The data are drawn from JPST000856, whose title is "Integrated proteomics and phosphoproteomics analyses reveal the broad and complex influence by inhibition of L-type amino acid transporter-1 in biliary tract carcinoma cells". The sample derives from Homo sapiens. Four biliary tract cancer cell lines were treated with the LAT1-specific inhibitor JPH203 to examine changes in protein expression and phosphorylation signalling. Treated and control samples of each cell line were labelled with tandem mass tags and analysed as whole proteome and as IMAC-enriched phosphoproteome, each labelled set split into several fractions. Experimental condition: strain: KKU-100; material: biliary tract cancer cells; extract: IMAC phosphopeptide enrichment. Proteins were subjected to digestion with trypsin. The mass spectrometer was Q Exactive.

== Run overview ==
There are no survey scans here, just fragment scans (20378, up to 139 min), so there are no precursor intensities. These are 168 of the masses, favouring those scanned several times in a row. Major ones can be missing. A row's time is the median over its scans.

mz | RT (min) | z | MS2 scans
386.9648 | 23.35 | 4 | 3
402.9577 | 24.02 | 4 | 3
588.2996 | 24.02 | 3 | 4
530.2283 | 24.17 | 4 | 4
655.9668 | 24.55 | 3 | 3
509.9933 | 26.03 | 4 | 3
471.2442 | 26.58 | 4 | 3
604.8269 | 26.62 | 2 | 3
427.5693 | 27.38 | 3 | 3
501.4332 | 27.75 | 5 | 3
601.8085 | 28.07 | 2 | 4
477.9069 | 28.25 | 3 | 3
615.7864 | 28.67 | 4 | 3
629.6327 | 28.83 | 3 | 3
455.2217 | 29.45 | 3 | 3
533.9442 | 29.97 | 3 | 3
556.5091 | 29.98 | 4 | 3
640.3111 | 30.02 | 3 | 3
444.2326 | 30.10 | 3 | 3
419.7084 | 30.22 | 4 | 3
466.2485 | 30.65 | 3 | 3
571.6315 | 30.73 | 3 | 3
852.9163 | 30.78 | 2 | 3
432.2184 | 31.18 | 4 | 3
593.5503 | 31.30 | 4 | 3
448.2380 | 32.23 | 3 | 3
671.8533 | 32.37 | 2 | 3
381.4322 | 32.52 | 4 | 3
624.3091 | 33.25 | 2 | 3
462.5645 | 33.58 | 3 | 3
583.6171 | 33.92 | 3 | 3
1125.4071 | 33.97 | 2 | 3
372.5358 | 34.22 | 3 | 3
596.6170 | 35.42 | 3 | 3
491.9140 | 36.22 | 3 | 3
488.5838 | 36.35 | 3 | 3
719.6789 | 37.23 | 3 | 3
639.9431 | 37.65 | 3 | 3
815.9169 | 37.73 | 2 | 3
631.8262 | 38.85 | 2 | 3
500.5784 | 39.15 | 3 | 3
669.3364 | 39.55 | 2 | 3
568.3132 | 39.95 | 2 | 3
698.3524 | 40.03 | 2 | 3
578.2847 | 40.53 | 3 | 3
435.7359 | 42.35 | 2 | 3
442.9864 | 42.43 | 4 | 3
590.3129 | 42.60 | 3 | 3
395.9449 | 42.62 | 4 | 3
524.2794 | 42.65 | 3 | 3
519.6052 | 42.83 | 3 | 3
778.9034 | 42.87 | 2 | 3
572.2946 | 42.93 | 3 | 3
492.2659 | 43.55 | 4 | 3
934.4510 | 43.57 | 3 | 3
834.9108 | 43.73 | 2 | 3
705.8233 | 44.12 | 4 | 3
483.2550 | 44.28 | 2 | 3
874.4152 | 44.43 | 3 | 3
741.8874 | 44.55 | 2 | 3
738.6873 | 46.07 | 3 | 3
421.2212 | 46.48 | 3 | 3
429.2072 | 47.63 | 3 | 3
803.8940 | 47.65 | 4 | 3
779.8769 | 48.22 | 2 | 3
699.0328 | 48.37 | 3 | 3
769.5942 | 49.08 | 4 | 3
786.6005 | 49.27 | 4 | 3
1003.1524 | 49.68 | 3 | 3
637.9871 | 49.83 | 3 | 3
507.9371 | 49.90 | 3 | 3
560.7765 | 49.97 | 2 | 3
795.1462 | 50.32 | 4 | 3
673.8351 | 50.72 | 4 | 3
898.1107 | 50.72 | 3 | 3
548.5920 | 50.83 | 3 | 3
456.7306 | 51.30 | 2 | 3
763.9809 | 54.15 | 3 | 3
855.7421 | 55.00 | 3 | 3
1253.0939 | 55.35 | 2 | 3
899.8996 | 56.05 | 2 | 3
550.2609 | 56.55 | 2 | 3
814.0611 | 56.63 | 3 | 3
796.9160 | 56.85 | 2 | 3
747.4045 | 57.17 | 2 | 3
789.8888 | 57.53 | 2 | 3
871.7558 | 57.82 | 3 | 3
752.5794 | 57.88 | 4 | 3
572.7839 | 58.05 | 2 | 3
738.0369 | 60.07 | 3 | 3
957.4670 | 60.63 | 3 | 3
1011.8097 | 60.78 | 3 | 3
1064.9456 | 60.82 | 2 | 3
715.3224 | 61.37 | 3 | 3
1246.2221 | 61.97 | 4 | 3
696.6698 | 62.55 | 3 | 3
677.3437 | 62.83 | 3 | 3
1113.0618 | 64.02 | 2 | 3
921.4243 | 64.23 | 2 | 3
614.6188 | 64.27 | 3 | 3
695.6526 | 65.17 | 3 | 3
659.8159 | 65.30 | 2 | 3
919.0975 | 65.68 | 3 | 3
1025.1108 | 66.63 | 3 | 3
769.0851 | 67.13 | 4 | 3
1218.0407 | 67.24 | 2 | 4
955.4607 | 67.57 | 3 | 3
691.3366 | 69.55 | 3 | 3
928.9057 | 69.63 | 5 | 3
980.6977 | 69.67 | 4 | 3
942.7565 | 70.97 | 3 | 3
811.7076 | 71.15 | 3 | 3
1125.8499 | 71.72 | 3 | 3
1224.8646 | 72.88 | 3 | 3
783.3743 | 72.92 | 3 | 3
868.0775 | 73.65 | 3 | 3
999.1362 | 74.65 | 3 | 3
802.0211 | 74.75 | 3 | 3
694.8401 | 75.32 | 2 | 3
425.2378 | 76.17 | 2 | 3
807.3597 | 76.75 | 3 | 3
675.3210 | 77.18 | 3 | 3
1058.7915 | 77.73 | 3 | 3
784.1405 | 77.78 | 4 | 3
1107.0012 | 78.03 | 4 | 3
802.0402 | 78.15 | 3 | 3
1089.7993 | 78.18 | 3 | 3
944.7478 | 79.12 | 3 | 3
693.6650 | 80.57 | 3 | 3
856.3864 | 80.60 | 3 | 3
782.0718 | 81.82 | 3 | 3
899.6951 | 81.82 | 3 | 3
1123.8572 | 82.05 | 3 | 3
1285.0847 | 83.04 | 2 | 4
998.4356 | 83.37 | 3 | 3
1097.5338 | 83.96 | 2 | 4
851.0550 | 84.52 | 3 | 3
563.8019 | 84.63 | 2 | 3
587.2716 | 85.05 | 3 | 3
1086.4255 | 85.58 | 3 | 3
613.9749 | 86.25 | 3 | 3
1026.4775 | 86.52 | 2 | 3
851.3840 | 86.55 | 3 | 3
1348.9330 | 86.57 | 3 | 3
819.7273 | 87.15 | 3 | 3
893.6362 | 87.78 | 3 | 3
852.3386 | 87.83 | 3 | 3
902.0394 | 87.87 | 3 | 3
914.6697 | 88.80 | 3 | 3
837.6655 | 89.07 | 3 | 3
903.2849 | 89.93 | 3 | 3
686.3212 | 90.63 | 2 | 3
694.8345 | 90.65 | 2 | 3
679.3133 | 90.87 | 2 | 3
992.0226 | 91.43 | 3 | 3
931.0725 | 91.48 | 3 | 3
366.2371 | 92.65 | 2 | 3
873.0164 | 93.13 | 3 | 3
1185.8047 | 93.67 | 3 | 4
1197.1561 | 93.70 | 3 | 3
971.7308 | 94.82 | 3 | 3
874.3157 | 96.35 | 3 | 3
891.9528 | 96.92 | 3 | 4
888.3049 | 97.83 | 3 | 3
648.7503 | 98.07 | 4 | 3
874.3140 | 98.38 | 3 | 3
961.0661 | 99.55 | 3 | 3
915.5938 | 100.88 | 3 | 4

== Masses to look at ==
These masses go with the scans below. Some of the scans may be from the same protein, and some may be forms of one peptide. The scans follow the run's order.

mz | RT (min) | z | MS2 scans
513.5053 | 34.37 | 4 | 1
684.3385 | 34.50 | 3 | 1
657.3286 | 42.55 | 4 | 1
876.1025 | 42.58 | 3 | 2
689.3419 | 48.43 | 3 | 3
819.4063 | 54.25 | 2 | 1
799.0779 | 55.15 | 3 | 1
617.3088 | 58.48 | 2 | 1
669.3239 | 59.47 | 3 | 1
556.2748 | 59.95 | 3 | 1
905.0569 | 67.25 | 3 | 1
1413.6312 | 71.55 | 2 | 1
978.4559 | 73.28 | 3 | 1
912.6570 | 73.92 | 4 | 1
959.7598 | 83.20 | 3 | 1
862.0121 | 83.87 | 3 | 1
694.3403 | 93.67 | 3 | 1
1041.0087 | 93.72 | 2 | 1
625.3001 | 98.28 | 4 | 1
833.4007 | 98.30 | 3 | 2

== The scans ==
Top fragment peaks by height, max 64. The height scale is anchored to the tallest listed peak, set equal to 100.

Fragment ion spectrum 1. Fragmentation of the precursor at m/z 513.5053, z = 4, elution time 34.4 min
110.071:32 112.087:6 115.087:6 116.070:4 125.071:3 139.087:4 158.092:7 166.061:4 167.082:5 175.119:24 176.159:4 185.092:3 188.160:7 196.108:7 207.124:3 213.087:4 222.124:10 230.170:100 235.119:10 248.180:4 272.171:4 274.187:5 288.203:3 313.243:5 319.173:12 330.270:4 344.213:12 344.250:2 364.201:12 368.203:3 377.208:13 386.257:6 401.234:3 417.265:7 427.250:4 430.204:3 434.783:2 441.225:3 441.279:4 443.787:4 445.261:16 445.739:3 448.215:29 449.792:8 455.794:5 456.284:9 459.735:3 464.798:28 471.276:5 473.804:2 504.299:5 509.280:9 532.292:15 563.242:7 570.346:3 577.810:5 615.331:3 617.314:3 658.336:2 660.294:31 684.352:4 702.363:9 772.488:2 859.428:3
Fragment matches: 175.119 [y1], 319.173 [y3], 448.215 [y4], 563.242 [y5], 660.294 [y6], 509.280 [y7^2+], 577.810 [y8^2+], 344.213 [b1], 445.261 [b2], 532.292 [b3], 158.092 [y1-NH3], 430.204 [y4-H2O], 427.250 [b2-H2O], 615.331 [b4-H2O], 702.363 [b5-H3PO4], 417.265 [a2], 504.299 [a3], 185.092 [internal PD-CO], 207.124 [internal PH-CO], 213.087 [internal PD], 235.119 [internal PH], 570.346 [internal K[TMT6plex]PD], 110.071 [imm H], 112.087 [imm R-NH3], 230.170 [tag ion]
Candidates, best first:
- [TMT6plex]-NTSTS[Phospho]PHK[TMT6plex]PDEGSR - more likely than not
- [TMT6plex]-NTST[Phospho]SPHK[TMT6plex]PDEGSR - less likely
The site of the modification is ambiguous.

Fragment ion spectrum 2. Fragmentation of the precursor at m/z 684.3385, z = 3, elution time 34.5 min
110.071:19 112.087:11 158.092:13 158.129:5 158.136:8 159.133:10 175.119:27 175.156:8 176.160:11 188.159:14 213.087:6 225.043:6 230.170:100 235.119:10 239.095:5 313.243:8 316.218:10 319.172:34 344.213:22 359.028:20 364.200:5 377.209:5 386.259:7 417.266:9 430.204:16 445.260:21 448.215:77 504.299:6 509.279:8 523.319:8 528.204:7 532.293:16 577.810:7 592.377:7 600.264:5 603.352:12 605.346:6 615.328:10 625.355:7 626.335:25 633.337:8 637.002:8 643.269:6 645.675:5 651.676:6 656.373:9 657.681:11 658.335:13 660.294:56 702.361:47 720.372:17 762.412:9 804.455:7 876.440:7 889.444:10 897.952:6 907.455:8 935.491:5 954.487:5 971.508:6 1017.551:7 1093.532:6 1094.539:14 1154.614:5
Fragment matches: 175.119 [y1], 319.172 [y3], 448.215 [y4], 660.294 [y6], 1017.551 [y7], 509.279 [y7^2+], 1154.614 [y8], 577.810 [y8^2+], 626.335 [y9^2+], 344.213 [b1], 445.260 [b2], 532.293 [b3], 633.337 [b4], 158.092 [y1-NH3], 430.204 [y4-H2O], 643.269 [y6-NH3], 615.328 [b4-H2O], 702.361 [b5-H3PO4], 316.218 [a1], 417.266 [a2], 504.299 [a3], 605.346 [a4], 651.676 [parent-H3PO4^3+], 213.087 [internal PD], 235.119 [internal PH], 592.377 [internal PHK[TMT6plex]], 804.455 [internal PHK[TMT6plex]PD], 110.071 [imm H], 112.087 [imm R-NH3], 230.170 [tag ion]
Candidates, best first:
- [TMT6plex]-NTSTS[Phospho]PHK[TMT6plex]PDEGSR - highly likely

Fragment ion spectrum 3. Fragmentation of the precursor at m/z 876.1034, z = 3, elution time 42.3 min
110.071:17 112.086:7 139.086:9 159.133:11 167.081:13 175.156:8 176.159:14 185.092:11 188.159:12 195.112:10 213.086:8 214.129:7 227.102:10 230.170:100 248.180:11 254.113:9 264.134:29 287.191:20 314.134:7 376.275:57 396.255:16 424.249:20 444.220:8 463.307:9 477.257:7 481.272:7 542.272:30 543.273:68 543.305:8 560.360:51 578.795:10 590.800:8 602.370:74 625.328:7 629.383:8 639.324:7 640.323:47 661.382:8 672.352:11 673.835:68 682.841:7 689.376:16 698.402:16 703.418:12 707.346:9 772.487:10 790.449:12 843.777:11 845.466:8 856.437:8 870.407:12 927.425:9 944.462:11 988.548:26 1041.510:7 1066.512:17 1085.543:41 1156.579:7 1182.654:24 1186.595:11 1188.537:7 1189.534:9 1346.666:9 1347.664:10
Fragment matches: 376.275 [y1], 602.370 [y3], 703.418 [y4], 790.449 [y5], 988.548 [y7], 543.305 [y8^2+], 1182.654 [y9], 287.191 [b1], 424.249 [b2], 640.323 [b4], 870.407 [b6], 542.272 [b8^2+], 590.800 [b9^2+], 639.324 [b10^2+], 1066.512 [b8-NH3], 1346.666 [b11-H3PO4], 673.835 [b11-H3PO4^2+], 396.255 [a2], 195.112 [internal PP], 214.129 [internal GR], 227.102 [internal PE], 444.220 [internal TEGR], 110.071 [imm H], 112.086 [imm R-NH3], 230.170 [tag ion], 1347.664 [b11-H3PO4 iso1]
Candidates, best first:
- [TMT6plex]-GHTDTEGRPPS[Phospho]PPPTSTPEK[TMT6plex] - almost certain

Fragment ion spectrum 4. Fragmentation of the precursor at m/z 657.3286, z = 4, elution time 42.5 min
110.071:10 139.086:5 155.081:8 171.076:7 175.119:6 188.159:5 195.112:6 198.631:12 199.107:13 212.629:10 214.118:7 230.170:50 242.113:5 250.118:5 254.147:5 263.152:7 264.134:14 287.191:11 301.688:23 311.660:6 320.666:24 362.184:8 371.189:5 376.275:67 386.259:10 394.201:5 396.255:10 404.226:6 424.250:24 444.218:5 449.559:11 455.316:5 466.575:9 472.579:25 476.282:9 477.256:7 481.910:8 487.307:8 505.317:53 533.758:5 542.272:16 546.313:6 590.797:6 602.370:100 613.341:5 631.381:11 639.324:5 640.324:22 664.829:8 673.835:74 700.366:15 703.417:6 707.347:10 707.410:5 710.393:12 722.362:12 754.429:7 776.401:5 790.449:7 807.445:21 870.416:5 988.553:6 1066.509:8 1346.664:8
Same neutral mass as scan 3, at another charge and at about the same time. Shared peaks include that scan's b8^2+, b9^2+, b10^2+, y1, y3, y4, y5 and y7.
Fragment matches: 376.275 [y1], 505.317 [y2], 602.370 [y3], 301.688 [y3^2+], 703.417 [y4], 790.449 [y5], 988.553 [y7], 287.191 [b1], 424.250 [b2], 212.629 [b2^2+], 263.152 [b3^2+], 640.324 [b4], 320.666 [b4^2+], 371.189 [b5^2+], 870.416 [b6], 542.272 [b8^2+], 590.797 [b9^2+], 394.201 [b9^3+], 639.324 [b10^2+], 487.307 [y2-H2O], 254.147 [b3-H2O^2+], 311.660 [b4-H2O^2+], 362.184 [b5-H2O^2+], 1066.509 [b8-NH3], 533.758 [b8-NH3^2+], 1346.664 [b11-H3PO4], 673.835 [b11-H3PO4^2+], 722.362 [b12-H3PO4^2+], 396.255 [a2], 195.112 [internal PP], 199.107 [internal PT], 444.218 [internal TEGR], 110.071 [imm H], 230.170 [tag ion]
Candidates, best first:
- [TMT6plex]-GHTDTEGRPPS[Phospho]PPPTSTPEK[TMT6plex] - almost certain

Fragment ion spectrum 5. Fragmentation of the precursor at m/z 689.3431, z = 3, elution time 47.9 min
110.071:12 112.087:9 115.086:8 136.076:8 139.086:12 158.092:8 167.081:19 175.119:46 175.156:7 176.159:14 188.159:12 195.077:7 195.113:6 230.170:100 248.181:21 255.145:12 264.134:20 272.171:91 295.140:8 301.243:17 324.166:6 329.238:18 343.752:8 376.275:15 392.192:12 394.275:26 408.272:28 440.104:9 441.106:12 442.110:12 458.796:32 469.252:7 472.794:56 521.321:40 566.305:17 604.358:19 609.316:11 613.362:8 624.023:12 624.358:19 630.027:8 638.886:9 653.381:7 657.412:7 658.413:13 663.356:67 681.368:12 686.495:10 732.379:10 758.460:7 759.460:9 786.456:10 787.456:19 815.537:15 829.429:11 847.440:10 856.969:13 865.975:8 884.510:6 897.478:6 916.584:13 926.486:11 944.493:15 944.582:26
Fragment matches: 175.119 [y1], 272.171 [y2], 329.238 [b1], 686.495 [b2], 343.752 [b2^2+], 815.537 [b3], 408.272 [b3^2+], 944.582 [b4], 472.794 [b4^2+], 521.321 [b5^2+], 158.092 [y1-NH3], 255.145 [y2-NH3], 469.252 [y4-H3PO4], 566.305 [y5-H3PO4], 663.356 [y6-H3PO4], 604.358 [b7-H3PO4^2+], 301.243 [a1], 916.584 [a4], 195.113 [internal PP], 112.087 [imm R-NH3], 230.170 [tag ion]
Candidates, best first:
- [TMT6plex]-VK[TMT6plex]EEPPS[Phospho]PPQS[Phospho]PR - almost certain

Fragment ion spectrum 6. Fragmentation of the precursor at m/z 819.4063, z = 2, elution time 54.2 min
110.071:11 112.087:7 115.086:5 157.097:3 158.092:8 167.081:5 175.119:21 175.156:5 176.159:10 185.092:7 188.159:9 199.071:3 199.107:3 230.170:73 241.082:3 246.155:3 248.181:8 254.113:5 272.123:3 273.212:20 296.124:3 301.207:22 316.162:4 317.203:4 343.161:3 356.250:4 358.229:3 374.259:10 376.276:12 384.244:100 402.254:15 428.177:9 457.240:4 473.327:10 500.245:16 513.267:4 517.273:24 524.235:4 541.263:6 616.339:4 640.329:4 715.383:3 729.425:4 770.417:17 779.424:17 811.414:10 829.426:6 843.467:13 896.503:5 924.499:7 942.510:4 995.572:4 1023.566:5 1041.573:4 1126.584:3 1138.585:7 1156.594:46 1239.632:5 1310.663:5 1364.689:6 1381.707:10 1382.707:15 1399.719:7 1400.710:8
Fragment matches: 175.119 [y1], 246.155 [y2], 517.273 [y5], 616.339 [y6], 729.425 [y7], 843.467 [y8], 1156.594 [y11], 301.207 [b1], 158.092 [y1-NH3], 316.162 [y3-NH3], 500.245 [y5-NH3], 1138.585 [y11-H2O], 1239.632 [y12-H3PO4], 384.244 [b2-H3PO4], 811.414 [b6-H3PO4], 924.499 [b7-H3PO4], 1023.566 [b8-H3PO4], 273.212 [a1], 770.417 [parent-H3PO4^2+], 157.097 [internal PS-CO], 167.081 [internal PS-H2O], 185.092 [internal PS], 254.113 [internal PSS-H2O], 272.123 [internal PSS], 343.161 [internal PSSA], 428.177 [internal PSEN], 541.263 [internal PSENL], 640.329 [internal PSENLV], 112.087 [imm R-NH3], 230.170 [tag ion]
Candidates, best first:
- [TMT6plex]-AT[Phospho]PSENLVPSSAR - highly likely
- [TMT6plex]-ATPS[Phospho]ENLVPSSAR - less likely
The site of the modification is ambiguous.

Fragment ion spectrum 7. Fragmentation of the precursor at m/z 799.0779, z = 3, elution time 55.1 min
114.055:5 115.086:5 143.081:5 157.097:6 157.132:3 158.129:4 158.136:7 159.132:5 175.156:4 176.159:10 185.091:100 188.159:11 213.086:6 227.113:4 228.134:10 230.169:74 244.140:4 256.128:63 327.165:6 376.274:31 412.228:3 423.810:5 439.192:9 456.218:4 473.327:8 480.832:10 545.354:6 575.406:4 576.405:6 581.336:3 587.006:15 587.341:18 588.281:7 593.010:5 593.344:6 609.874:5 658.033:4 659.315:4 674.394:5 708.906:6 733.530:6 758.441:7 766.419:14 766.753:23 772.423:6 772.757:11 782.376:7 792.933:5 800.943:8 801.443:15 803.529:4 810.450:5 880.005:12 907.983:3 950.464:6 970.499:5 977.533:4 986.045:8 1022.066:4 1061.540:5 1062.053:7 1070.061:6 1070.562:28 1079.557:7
Fragment matches: 376.274 [y1], 733.530 [y2], 423.810 [y3^2+], 480.832 [y4^2+], 545.354 [y5^2+], 609.874 [y6^2+], 674.394 [y7^2+], 114.055 [b1], 185.091 [b2], 256.128 [b3], 327.165 [b4], 782.376 [b8], 708.906 [y8-H3PO4^2+], 758.441 [y9-H3PO4^2+], 880.005 [y11-H3PO4^2+], 986.045 [y13-H3PO4^2+], 1061.540 [y14-H2O^2+], 950.464 [b10-H3PO4], 157.097 [a2], 228.134 [a3], 766.419 [parent-H3PO4^3+], 115.086 [internal AA-CO], 143.081 [internal AA], 213.086 [internal PD], 244.140 [internal SR], 456.218 [internal PDSR], 230.169 [tag ion], 766.753 [parent-H3PO4^3+ iso1]
Candidates, best first:
- [Acetyl]-AAAAPDSRVS[Phospho]EEENLK[TMT6plex]K[TMT6plex] - almost certain

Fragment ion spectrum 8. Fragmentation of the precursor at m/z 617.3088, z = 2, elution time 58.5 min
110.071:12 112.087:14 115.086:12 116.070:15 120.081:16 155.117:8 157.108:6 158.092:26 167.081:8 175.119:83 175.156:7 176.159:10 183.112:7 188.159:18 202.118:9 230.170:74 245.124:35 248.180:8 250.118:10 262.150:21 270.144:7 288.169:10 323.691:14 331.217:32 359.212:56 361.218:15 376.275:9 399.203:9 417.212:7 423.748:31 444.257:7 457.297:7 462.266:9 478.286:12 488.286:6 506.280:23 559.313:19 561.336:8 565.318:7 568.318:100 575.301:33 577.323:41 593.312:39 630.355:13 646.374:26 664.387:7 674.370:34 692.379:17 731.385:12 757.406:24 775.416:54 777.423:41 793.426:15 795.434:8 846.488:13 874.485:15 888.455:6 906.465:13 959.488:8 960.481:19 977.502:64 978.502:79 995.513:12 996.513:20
Fragment matches: 175.119 [y1], 262.150 [y2], 361.218 [y3], 359.212 [b1], 506.280 [b2], 593.312 [b3], 692.379 [b4], 157.108 [y1-H2O], 158.092 [y1-NH3], 245.124 [y2-NH3], 444.257 [y4-H3PO4], 630.355 [y6-H3PO4], 777.423 [y7-H3PO4], 575.301 [b3-H2O], 674.370 [b4-H2O], 775.416 [b5-H3PO4], 874.485 [b6-H3PO4], 331.217 [a1], 478.286 [a2], 565.318 [a3], 664.387 [a4], 568.318 [parent-H3PO4^2+], 112.087 [imm R-NH3], 120.081 [imm F], 230.170 [tag ion]
Candidates, best first:
- [TMT6plex]-EFSVT[Phospho]VSR - highly likely
- [TMT6plex]-EFS[Phospho]VTVSR - less likely
The site of the modification is ambiguous.

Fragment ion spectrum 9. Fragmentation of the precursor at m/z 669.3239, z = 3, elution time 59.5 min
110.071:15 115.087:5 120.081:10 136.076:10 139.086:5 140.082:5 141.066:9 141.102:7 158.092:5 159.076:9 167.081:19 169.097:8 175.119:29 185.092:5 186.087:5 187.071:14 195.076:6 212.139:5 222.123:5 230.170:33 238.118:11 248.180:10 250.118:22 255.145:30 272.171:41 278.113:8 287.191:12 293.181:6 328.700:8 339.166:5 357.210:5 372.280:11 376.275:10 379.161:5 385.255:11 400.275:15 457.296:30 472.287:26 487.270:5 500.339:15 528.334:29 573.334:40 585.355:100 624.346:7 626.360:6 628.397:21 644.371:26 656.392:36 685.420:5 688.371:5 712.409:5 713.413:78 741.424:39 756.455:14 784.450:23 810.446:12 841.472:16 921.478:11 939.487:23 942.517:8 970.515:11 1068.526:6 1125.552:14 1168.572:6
Fragment matches: 175.119 [y1], 528.334 [b3], 585.355 [b4], 656.392 [b5], 158.092 [y1-NH3], 500.339 [a3], 628.397 [a5], 110.071 [imm H], 136.076 [imm Y], 230.170 [tag ion]
Candidates, best first:
- [TMT6plex]-ALNGAEPNY[Phospho]HSLPSAR - about even
- [TMT6plex]-ALNGAEPNYHS[Phospho]LPSAR - about even
The site of the modification is ambiguous.

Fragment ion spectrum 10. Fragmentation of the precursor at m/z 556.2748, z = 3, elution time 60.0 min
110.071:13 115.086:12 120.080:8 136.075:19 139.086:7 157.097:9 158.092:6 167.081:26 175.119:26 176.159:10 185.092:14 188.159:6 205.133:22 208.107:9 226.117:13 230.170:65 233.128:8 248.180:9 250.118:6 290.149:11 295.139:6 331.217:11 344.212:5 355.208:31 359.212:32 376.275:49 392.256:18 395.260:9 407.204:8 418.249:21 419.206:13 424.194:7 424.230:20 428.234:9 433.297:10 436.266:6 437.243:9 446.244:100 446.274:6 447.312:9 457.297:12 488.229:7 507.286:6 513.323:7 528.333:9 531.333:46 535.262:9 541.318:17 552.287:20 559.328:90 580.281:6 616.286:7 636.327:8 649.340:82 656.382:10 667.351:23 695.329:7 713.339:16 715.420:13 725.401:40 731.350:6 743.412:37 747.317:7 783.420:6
Fragment matches: 175.119 [y1], 419.206 [y3], 359.212 [b1], 446.244 [b2], 559.328 [b3], 656.382 [b4], 743.412 [b5], 158.092 [y1-NH3], 355.208 [y3-CH4SO], 488.229 [y4-H3PO4], 616.286 [y5-H3PO4], 713.339 [y6-H3PO4], 747.317 [y6-CH4SO], 428.234 [b2-H2O], 541.318 [b3-H2O], 725.401 [b5-H2O], 331.217 [a1], 418.249 [a2], 531.333 [a3], 715.420 [a5], 157.097 [internal PS-CO], 167.081 [internal PS-H2O], 185.092 [internal PS], 226.117 [internal PQ], 230.170 [tag ion]
Candidates, best first:
- [TMT6plex]-ESIPSLPQS[Phospho]PM[Oxidation]R - almost certain

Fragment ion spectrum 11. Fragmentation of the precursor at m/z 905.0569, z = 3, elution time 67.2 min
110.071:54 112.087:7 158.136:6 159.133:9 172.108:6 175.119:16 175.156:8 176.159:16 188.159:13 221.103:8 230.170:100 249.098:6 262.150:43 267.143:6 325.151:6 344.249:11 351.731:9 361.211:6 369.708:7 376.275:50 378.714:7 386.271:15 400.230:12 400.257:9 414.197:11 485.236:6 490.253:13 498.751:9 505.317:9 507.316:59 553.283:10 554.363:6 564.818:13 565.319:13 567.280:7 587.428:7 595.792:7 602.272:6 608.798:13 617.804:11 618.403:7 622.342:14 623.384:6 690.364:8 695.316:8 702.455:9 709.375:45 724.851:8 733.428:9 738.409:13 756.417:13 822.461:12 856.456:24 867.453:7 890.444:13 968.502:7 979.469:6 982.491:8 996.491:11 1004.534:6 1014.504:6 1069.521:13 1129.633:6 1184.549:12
Fragment matches: 376.275 [y1], 507.316 [y2], 622.342 [y3], 709.375 [y4], 822.461 [y5], 982.491 [y6], 1069.521 [y7], 1184.549 [y8], 386.271 [b1], 554.363 [b3-H3PO4], 756.417 [b5-H3PO4], 378.714 [b5-H3PO4^2+], 1014.504 [b7-H3PO4], 110.071 [imm H], 112.087 [imm R-NH3], 230.170 [tag ion]
Candidates, best first:
- [TMT6plex]-RVS[Phospho]SDEEHT[Phospho]VDSC[Carbamidomethyl]ISDMK[TMT6plex] - about even
- [TMT6plex]-RVSS[Phospho]DEEHT[Phospho]VDSC[Carbamidomethyl]ISDMK[TMT6plex] - about even
The site of the modification is ambiguous.

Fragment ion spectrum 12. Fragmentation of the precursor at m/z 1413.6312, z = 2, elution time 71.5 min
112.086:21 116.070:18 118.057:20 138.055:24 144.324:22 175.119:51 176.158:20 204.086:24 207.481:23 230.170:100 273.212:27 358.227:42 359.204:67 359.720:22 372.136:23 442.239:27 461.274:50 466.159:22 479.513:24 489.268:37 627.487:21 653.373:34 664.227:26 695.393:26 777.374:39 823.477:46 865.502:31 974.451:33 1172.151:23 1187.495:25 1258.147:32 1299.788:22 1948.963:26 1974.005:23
Fragment matches: no ion series assigned
Candidates, best first: no peptide assigned

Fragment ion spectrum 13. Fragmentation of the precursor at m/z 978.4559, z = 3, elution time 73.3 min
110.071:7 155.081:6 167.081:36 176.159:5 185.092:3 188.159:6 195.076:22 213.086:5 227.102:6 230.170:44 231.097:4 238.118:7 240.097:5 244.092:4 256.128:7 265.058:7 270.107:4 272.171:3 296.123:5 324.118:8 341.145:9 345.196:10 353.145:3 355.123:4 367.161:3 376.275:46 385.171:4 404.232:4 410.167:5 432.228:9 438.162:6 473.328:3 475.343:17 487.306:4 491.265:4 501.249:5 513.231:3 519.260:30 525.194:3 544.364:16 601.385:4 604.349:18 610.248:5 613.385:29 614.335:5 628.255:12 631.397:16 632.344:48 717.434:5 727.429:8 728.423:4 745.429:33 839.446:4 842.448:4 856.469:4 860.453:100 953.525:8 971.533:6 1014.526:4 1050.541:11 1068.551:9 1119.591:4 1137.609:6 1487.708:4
Fragment matches: 376.275 [y1], 475.343 [y2], 345.196 [b1], 432.228 [b2], 519.260 [b3], 632.344 [b4], 745.429 [b5], 860.453 [b6], 1014.526 [b8], 1487.708 [b12], 544.364 [y3-H3PO4], 631.397 [y4-H3PO4], 971.533 [y7-H3PO4], 610.248 [y8-NH3^2+], 501.249 [b3-H2O], 614.335 [b4-H2O], 842.448 [b6-H2O], 404.232 [a2], 491.265 [a3], 604.349 [a4], 717.434 [a5], 155.081 [internal PG], 185.092 [internal DP-CO], 213.086 [internal DP], 227.102 [internal PE], 231.097 [internal TE], 238.118 [internal PGT-H2O], 244.092 [internal QD], 256.128 [internal PGT], 265.058 [internal PS[Phospho]], 270.107 [internal DPG], 341.145 [internal PEN], 385.171 [internal PGTE], 513.231 [internal PGTEQ], 628.255 [internal PGTEQD], 230.170 [tag ion]
Candidates, best first:
- [TMT6plex]-DSSIIDPGTEQDLPS[Phospho]PENSS[Phospho]VK[TMT6plex] - highly likely

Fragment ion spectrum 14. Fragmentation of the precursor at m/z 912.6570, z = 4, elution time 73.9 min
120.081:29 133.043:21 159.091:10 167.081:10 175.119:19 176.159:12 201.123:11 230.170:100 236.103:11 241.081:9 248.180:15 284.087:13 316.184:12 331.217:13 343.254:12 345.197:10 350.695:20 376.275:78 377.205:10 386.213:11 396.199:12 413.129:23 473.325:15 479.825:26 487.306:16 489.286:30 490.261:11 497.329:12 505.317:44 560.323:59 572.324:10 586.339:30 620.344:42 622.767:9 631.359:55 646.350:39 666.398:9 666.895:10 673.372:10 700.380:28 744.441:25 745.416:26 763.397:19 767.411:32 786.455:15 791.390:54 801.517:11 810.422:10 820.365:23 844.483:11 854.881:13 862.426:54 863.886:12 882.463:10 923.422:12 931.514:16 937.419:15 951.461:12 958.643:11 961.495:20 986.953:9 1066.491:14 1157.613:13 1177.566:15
Fragment matches: 175.119 [y1], 490.261 [y4], 646.350 [y6], 745.416 [y7], 844.483 [y8], 931.514 [y9], 1157.613 [y11], 343.254 [b1], 586.339 [b3], 820.365 [b12^2+], 863.886 [b13^2+], 937.419 [b14^2+], 986.953 [b15^2+], 923.422 [b6-NH3], 854.881 [b13-H2O^2+], 120.081 [imm F], 133.043 [imm C(cam)], 230.170 [tag ion]
Candidates, best first:
- [TMT6plex]-IQDHC[Carbamidomethyl]GDRDTPDSFVPSS[Phospho]S[Phospho]PESVVGVEVSR - about even
- [TMT6plex]-IQDHC[Carbamidomethyl]GDRDTPDSFVPS[Phospho]SS[Phospho]PESVVGVEVSR - less likely
- [TMT6plex]-IQDHC[Carbamidomethyl]GDRDTPDSFVPS[Phospho]S[Phospho]SPESVVGVEVSR - less likely
The site of the modification is ambiguous.

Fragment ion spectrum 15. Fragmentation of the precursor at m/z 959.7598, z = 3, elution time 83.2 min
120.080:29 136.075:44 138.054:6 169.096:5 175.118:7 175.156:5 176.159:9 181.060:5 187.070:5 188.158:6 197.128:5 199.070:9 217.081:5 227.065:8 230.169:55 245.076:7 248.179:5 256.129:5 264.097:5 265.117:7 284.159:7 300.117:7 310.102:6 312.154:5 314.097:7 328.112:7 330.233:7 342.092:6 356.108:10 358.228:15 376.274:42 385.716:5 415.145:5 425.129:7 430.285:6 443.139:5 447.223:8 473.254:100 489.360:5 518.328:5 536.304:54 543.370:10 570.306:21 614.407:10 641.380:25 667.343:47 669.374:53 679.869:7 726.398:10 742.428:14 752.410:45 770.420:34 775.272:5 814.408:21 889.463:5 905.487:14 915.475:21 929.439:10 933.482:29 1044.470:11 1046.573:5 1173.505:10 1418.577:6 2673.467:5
Fragment matches: 376.274 [y1], 536.304 [y2], 358.228 [b1], 473.254 [b2], 570.306 [b3], 669.374 [b4], 770.420 [b5], 933.482 [b6], 1046.573 [b7], 752.410 [b5-H2O], 915.475 [b6-H2O], 330.233 [a1], 641.380 [a4], 742.428 [a5], 905.487 [a6], 197.128 [internal PV], 199.070 [internal TD-H2O], 217.081 [internal TD], 227.065 [internal DE-H2O], 245.076 [internal DE], 265.117 [internal TY], 312.154 [internal DPV], 120.080 [imm F], 136.075 [imm Y], 230.169 [tag ion]
Candidates, best first:
- [TMT6plex]-QDPVTYIS[Phospho]ETDEEDDFM[Oxidation]C[Carbamidomethyl]K[TMT6plex] via the M+1 peak - more likely than not
- [TMT6plex]-QDPVTYISET[Phospho]DEEDDFM[Oxidation]C[Carbamidomethyl]K[TMT6plex] via the M+1 peak - less likely
The site of the modification is ambiguous.

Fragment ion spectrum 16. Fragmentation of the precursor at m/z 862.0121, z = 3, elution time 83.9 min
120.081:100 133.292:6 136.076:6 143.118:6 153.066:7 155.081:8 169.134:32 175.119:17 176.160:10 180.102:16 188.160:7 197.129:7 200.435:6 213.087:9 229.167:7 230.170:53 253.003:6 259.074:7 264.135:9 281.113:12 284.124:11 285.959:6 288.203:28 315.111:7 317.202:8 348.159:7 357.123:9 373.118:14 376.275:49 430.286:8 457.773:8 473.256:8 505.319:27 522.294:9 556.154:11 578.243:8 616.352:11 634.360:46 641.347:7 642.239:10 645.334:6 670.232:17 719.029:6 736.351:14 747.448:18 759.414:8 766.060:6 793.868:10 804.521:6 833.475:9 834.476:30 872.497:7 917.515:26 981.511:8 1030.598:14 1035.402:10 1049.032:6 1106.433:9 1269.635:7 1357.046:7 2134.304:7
Fragment matches: no ion series assigned
Candidates, best first: unidentified

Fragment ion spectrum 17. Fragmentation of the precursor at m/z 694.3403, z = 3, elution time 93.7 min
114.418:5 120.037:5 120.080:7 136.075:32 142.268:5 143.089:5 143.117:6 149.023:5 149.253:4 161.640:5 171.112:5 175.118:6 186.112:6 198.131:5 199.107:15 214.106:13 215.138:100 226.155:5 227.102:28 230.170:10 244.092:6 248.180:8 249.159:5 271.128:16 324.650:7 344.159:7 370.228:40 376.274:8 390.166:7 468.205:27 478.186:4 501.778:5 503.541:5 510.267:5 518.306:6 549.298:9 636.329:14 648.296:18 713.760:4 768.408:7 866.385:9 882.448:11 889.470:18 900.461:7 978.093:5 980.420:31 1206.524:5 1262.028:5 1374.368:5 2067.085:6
Fragment matches: 215.138 [y2], 468.205 [b2], 866.385 [b6], 980.420 [b7], 1206.524 [b9], 370.228 [b2-H3PO4], 648.296 [b4-H2O], 768.408 [b6-H3PO4], 882.448 [b7-H3PO4], 143.117 [internal LG-CO], 171.112 [internal LG], 199.107 [internal PT], 227.102 [internal PE], 244.092 [internal EN], 390.166 [internal PEY], 136.075 [imm Y], 230.170 [tag ion]
Candidates, best first:
- [TMT6plex]-GT[Phospho]PTAENPEYLGLDVPV - highly likely

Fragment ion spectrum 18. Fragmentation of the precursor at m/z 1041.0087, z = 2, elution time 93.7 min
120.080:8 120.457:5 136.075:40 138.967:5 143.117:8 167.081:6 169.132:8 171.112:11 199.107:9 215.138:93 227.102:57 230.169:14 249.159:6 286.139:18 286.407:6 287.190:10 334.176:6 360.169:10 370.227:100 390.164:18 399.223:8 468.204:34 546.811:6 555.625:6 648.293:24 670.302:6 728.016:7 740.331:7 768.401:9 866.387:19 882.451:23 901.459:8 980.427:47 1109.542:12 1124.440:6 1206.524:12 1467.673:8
Same neutral mass as scan 17, at another charge and at about the same time. Shared peaks include that scan's b2, b6, b7, b9 and y2.
Fragment matches: 215.138 [y2], 287.190 [b1], 468.204 [b2], 866.387 [b6], 980.427 [b7], 1206.524 [b9], 370.227 [b2-H3PO4], 648.293 [b4-H2O], 768.401 [b6-H3PO4], 882.451 [b7-H3PO4], 143.117 [internal LG-CO], 171.112 [internal LG], 199.107 [internal PT], 227.102 [internal PE], 286.139 [internal GLD], 334.176 [internal YLG], 390.164 [internal PEY], 399.223 [internal LGLD], 136.075 [imm Y], 230.169 [tag ion]
Candidates, best first:
- [TMT6plex]-GT[Phospho]PTAENPEYLGLDVPV - highly likely

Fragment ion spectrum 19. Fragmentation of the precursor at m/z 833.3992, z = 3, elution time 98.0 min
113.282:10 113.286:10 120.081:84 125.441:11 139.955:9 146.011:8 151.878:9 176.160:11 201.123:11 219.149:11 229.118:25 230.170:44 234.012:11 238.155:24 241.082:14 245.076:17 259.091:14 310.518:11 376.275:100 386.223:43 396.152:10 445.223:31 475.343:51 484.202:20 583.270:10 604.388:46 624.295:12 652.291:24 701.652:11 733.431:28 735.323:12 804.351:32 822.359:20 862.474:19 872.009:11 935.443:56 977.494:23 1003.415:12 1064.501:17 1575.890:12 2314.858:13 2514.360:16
Fragment matches: 376.275 [y1], 475.343 [y2], 604.388 [y3], 733.431 [y4], 862.474 [y5], 977.494 [y6], 484.202 [b2], 652.291 [b4], 386.223 [b2-H3PO4], 735.323 [b5-H3PO4], 822.359 [b6-H3PO4], 935.443 [b7-H3PO4], 624.295 [a4], 201.123 [internal SL], 229.118 [internal VE], 241.082 [internal EE-H2O], 245.076 [internal DE], 259.091 [internal EE], 120.081 [imm F], 230.170 [tag ion]
Candidates, best first:
- [TMT6plex]-SS[Phospho]PAT[Phospho]SLFVELDEEEVK[TMT6plex] - about even
- [TMT6plex]-SS[Phospho]PATS[Phospho]LFVELDEEEVK[TMT6plex] - less likely
- [TMT6plex]-S[Phospho]SPAT[Phospho]SLFVELDEEEVK[TMT6plex] - less likely
The site of the modification is ambiguous.

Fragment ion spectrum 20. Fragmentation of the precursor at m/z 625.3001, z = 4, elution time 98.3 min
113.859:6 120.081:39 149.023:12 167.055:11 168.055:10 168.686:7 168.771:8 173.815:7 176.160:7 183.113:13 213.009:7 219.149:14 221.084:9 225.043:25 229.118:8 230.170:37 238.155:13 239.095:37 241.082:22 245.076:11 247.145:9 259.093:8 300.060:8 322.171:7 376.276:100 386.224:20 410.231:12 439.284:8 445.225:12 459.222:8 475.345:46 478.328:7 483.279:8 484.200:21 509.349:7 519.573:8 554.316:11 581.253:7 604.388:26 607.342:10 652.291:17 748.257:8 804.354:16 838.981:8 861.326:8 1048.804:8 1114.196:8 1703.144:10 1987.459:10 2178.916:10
Fragment matches: 376.276 [y1], 475.345 [y2], 604.388 [y3], 484.200 [b2], 581.253 [b3], 652.291 [b4], 386.224 [b2-H3PO4], 483.279 [b3-H3PO4], 554.316 [b4-H3PO4], 120.081 [imm F], 230.170 [tag ion]
Candidates, best first:
- [TMT6plex]-SS[Phospho]PATS[Phospho]LFVELDEEEVK[TMT6plex] - about even
- [TMT6plex]-SS[Phospho]PAT[Phospho]SLFVELDEEEVK[TMT6plex] - less likely
- [TMT6plex]-S[Phospho]SPATS[Phospho]LFVELDEEEVK[TMT6plex] - less likely
- [TMT6plex]-S[Phospho]SPAT[Phospho]SLFVELDEEEVK[TMT6plex] - less likely
The site of the modification is ambiguous.

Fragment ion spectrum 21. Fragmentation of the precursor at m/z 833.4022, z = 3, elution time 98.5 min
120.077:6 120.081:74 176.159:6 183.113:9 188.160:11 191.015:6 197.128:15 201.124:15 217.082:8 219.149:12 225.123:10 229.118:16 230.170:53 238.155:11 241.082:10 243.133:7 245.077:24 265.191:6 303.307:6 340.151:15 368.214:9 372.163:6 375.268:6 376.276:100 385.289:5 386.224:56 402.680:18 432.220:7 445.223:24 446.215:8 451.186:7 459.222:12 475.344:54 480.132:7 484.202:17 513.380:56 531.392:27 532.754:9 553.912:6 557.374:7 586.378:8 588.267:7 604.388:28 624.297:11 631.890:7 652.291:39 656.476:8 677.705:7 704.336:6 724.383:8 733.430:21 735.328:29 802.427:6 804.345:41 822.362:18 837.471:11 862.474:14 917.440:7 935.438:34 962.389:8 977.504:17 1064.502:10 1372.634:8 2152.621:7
Fragment matches: 376.276 [y1], 475.344 [y2], 604.388 [y3], 733.430 [y4], 862.474 [y5], 977.504 [y6], 484.202 [b2], 652.291 [b4], 586.378 [y3-H2O], 724.383 [y10-H2O^2+], 386.224 [b2-H3PO4], 735.328 [b5-H3PO4], 822.362 [b6-H3PO4], 935.438 [b7-H3PO4], 624.297 [a4], 183.113 [internal SL-H2O], 201.124 [internal SL], 217.082 [internal DE-CO], 225.123 [internal EL-H2O], 229.118 [internal VE], 243.133 [internal EL], 245.077 [internal DE], 120.081 [imm F], 230.170 [tag ion]
Candidates, best first:
- [TMT6plex]-SS[Phospho]PAT[Phospho]SLFVELDEEEVK[TMT6plex] - about even
- [TMT6plex]-SS[Phospho]PATS[Phospho]LFVELDEEEVK[TMT6plex] - about even
The site of the modification is ambiguous.

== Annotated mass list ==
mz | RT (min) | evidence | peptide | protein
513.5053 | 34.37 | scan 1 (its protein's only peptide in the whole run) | [TMT6plex]-NTSTS[Phospho]PHK[TMT6plex]PDEGSR (site uncertain) | SOX6 (rests on one peptide)
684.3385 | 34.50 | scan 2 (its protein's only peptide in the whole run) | [TMT6plex]-NTSTS[Phospho]PHK[TMT6plex]PDEGSR | SOX6 (rests on one peptide)
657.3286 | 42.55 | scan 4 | [TMT6plex]-GHTDTEGRPPS[Phospho]PPPTSTPEK[TMT6plex] | HSF1
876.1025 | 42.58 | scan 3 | [TMT6plex]-GHTDTEGRPPS[Phospho]PPPTSTPEK[TMT6plex] | HSF1
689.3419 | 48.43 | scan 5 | [TMT6plex]-VK[TMT6plex]EEPPS[Phospho]PPQS[Phospho]PR | HSF1
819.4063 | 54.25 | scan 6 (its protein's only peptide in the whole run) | [TMT6plex]-AT[Phospho]PSENLVPSSAR (site uncertain) | CPSF7 (rests on one peptide)
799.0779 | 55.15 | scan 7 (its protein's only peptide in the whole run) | [Acetyl]-AAAAPDSRVS[Phospho]EEENLK[TMT6plex]K[TMT6plex] | RRP15 (rests on one peptide)
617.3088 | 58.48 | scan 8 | [TMT6plex]-EFSVT[Phospho]VSR (site uncertain) | SPECC1
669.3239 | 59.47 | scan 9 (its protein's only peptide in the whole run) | [TMT6plex]-ALNGAEPNY[Phospho]HSLPSAR (site uncertain) | LAMTOR1 (rests on one peptide)
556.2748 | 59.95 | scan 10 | [TMT6plex]-ESIPSLPQS[Phospho]PM[Oxidation]R | KMT2C
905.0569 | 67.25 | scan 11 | [TMT6plex]-RVS[Phospho]SDEEHT[Phospho]VDSC[Carbamidomethyl]ISDMK[TMT6plex] (site uncertain) | USP34
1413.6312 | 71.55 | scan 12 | no label | -
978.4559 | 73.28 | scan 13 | [TMT6plex]-DSSIIDPGTEQDLPS[Phospho]PENSS[Phospho]VK[TMT6plex] | USP34
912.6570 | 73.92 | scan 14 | [TMT6plex]-IQDHC[Carbamidomethyl]GDRDTPDSFVPSS[Phospho]S[Phospho]PESVVGVEVSR (site uncertain) | KMT2C
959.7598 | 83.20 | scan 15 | [TMT6plex]-QDPVTYIS[Phospho]ETDEEDDFM[Oxidation]C[Carbamidomethyl]K[TMT6plex] via the M+1 peak (site uncertain) | RFC1
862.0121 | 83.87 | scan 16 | no label | -
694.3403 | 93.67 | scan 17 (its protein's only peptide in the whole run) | [TMT6plex]-GT[Phospho]PTAENPEYLGLDVPV | ERBB2 (rests on one peptide)
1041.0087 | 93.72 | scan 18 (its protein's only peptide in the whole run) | [TMT6plex]-GT[Phospho]PTAENPEYLGLDVPV | ERBB2 (rests on one peptide)
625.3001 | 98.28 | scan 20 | [TMT6plex]-SS[Phospho]PATS[Phospho]LFVELDEEEVK[TMT6plex] (site uncertain) | BCL2L13
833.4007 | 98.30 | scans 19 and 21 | [TMT6plex]-SS[Phospho]PAT[Phospho]SLFVELDEEEVK[TMT6plex] (site uncertain) | BCL2L13

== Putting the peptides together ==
- Scans 3, 4 and 5: 2 peptides of Heat shock factor protein 1 (HSF1, Q00613). These scans cover residues 297-309 and 353-372 of its 529 residues.
- Scans 10 and 14: 2 peptides of Histone-lysine N-methyltransferase 2C (KMT2C, Q8NEZ4). These scans cover residues 3988-4017 and 4259-4270 of its 4911 residues.
- Scans 11 and 13: 2 peptides of Ubiquitin carboxyl-terminal hydrolase 34 (USP34, Q70CQ2). These scans cover residues 3356-3373 and 3392-3413 of its 3546 residues.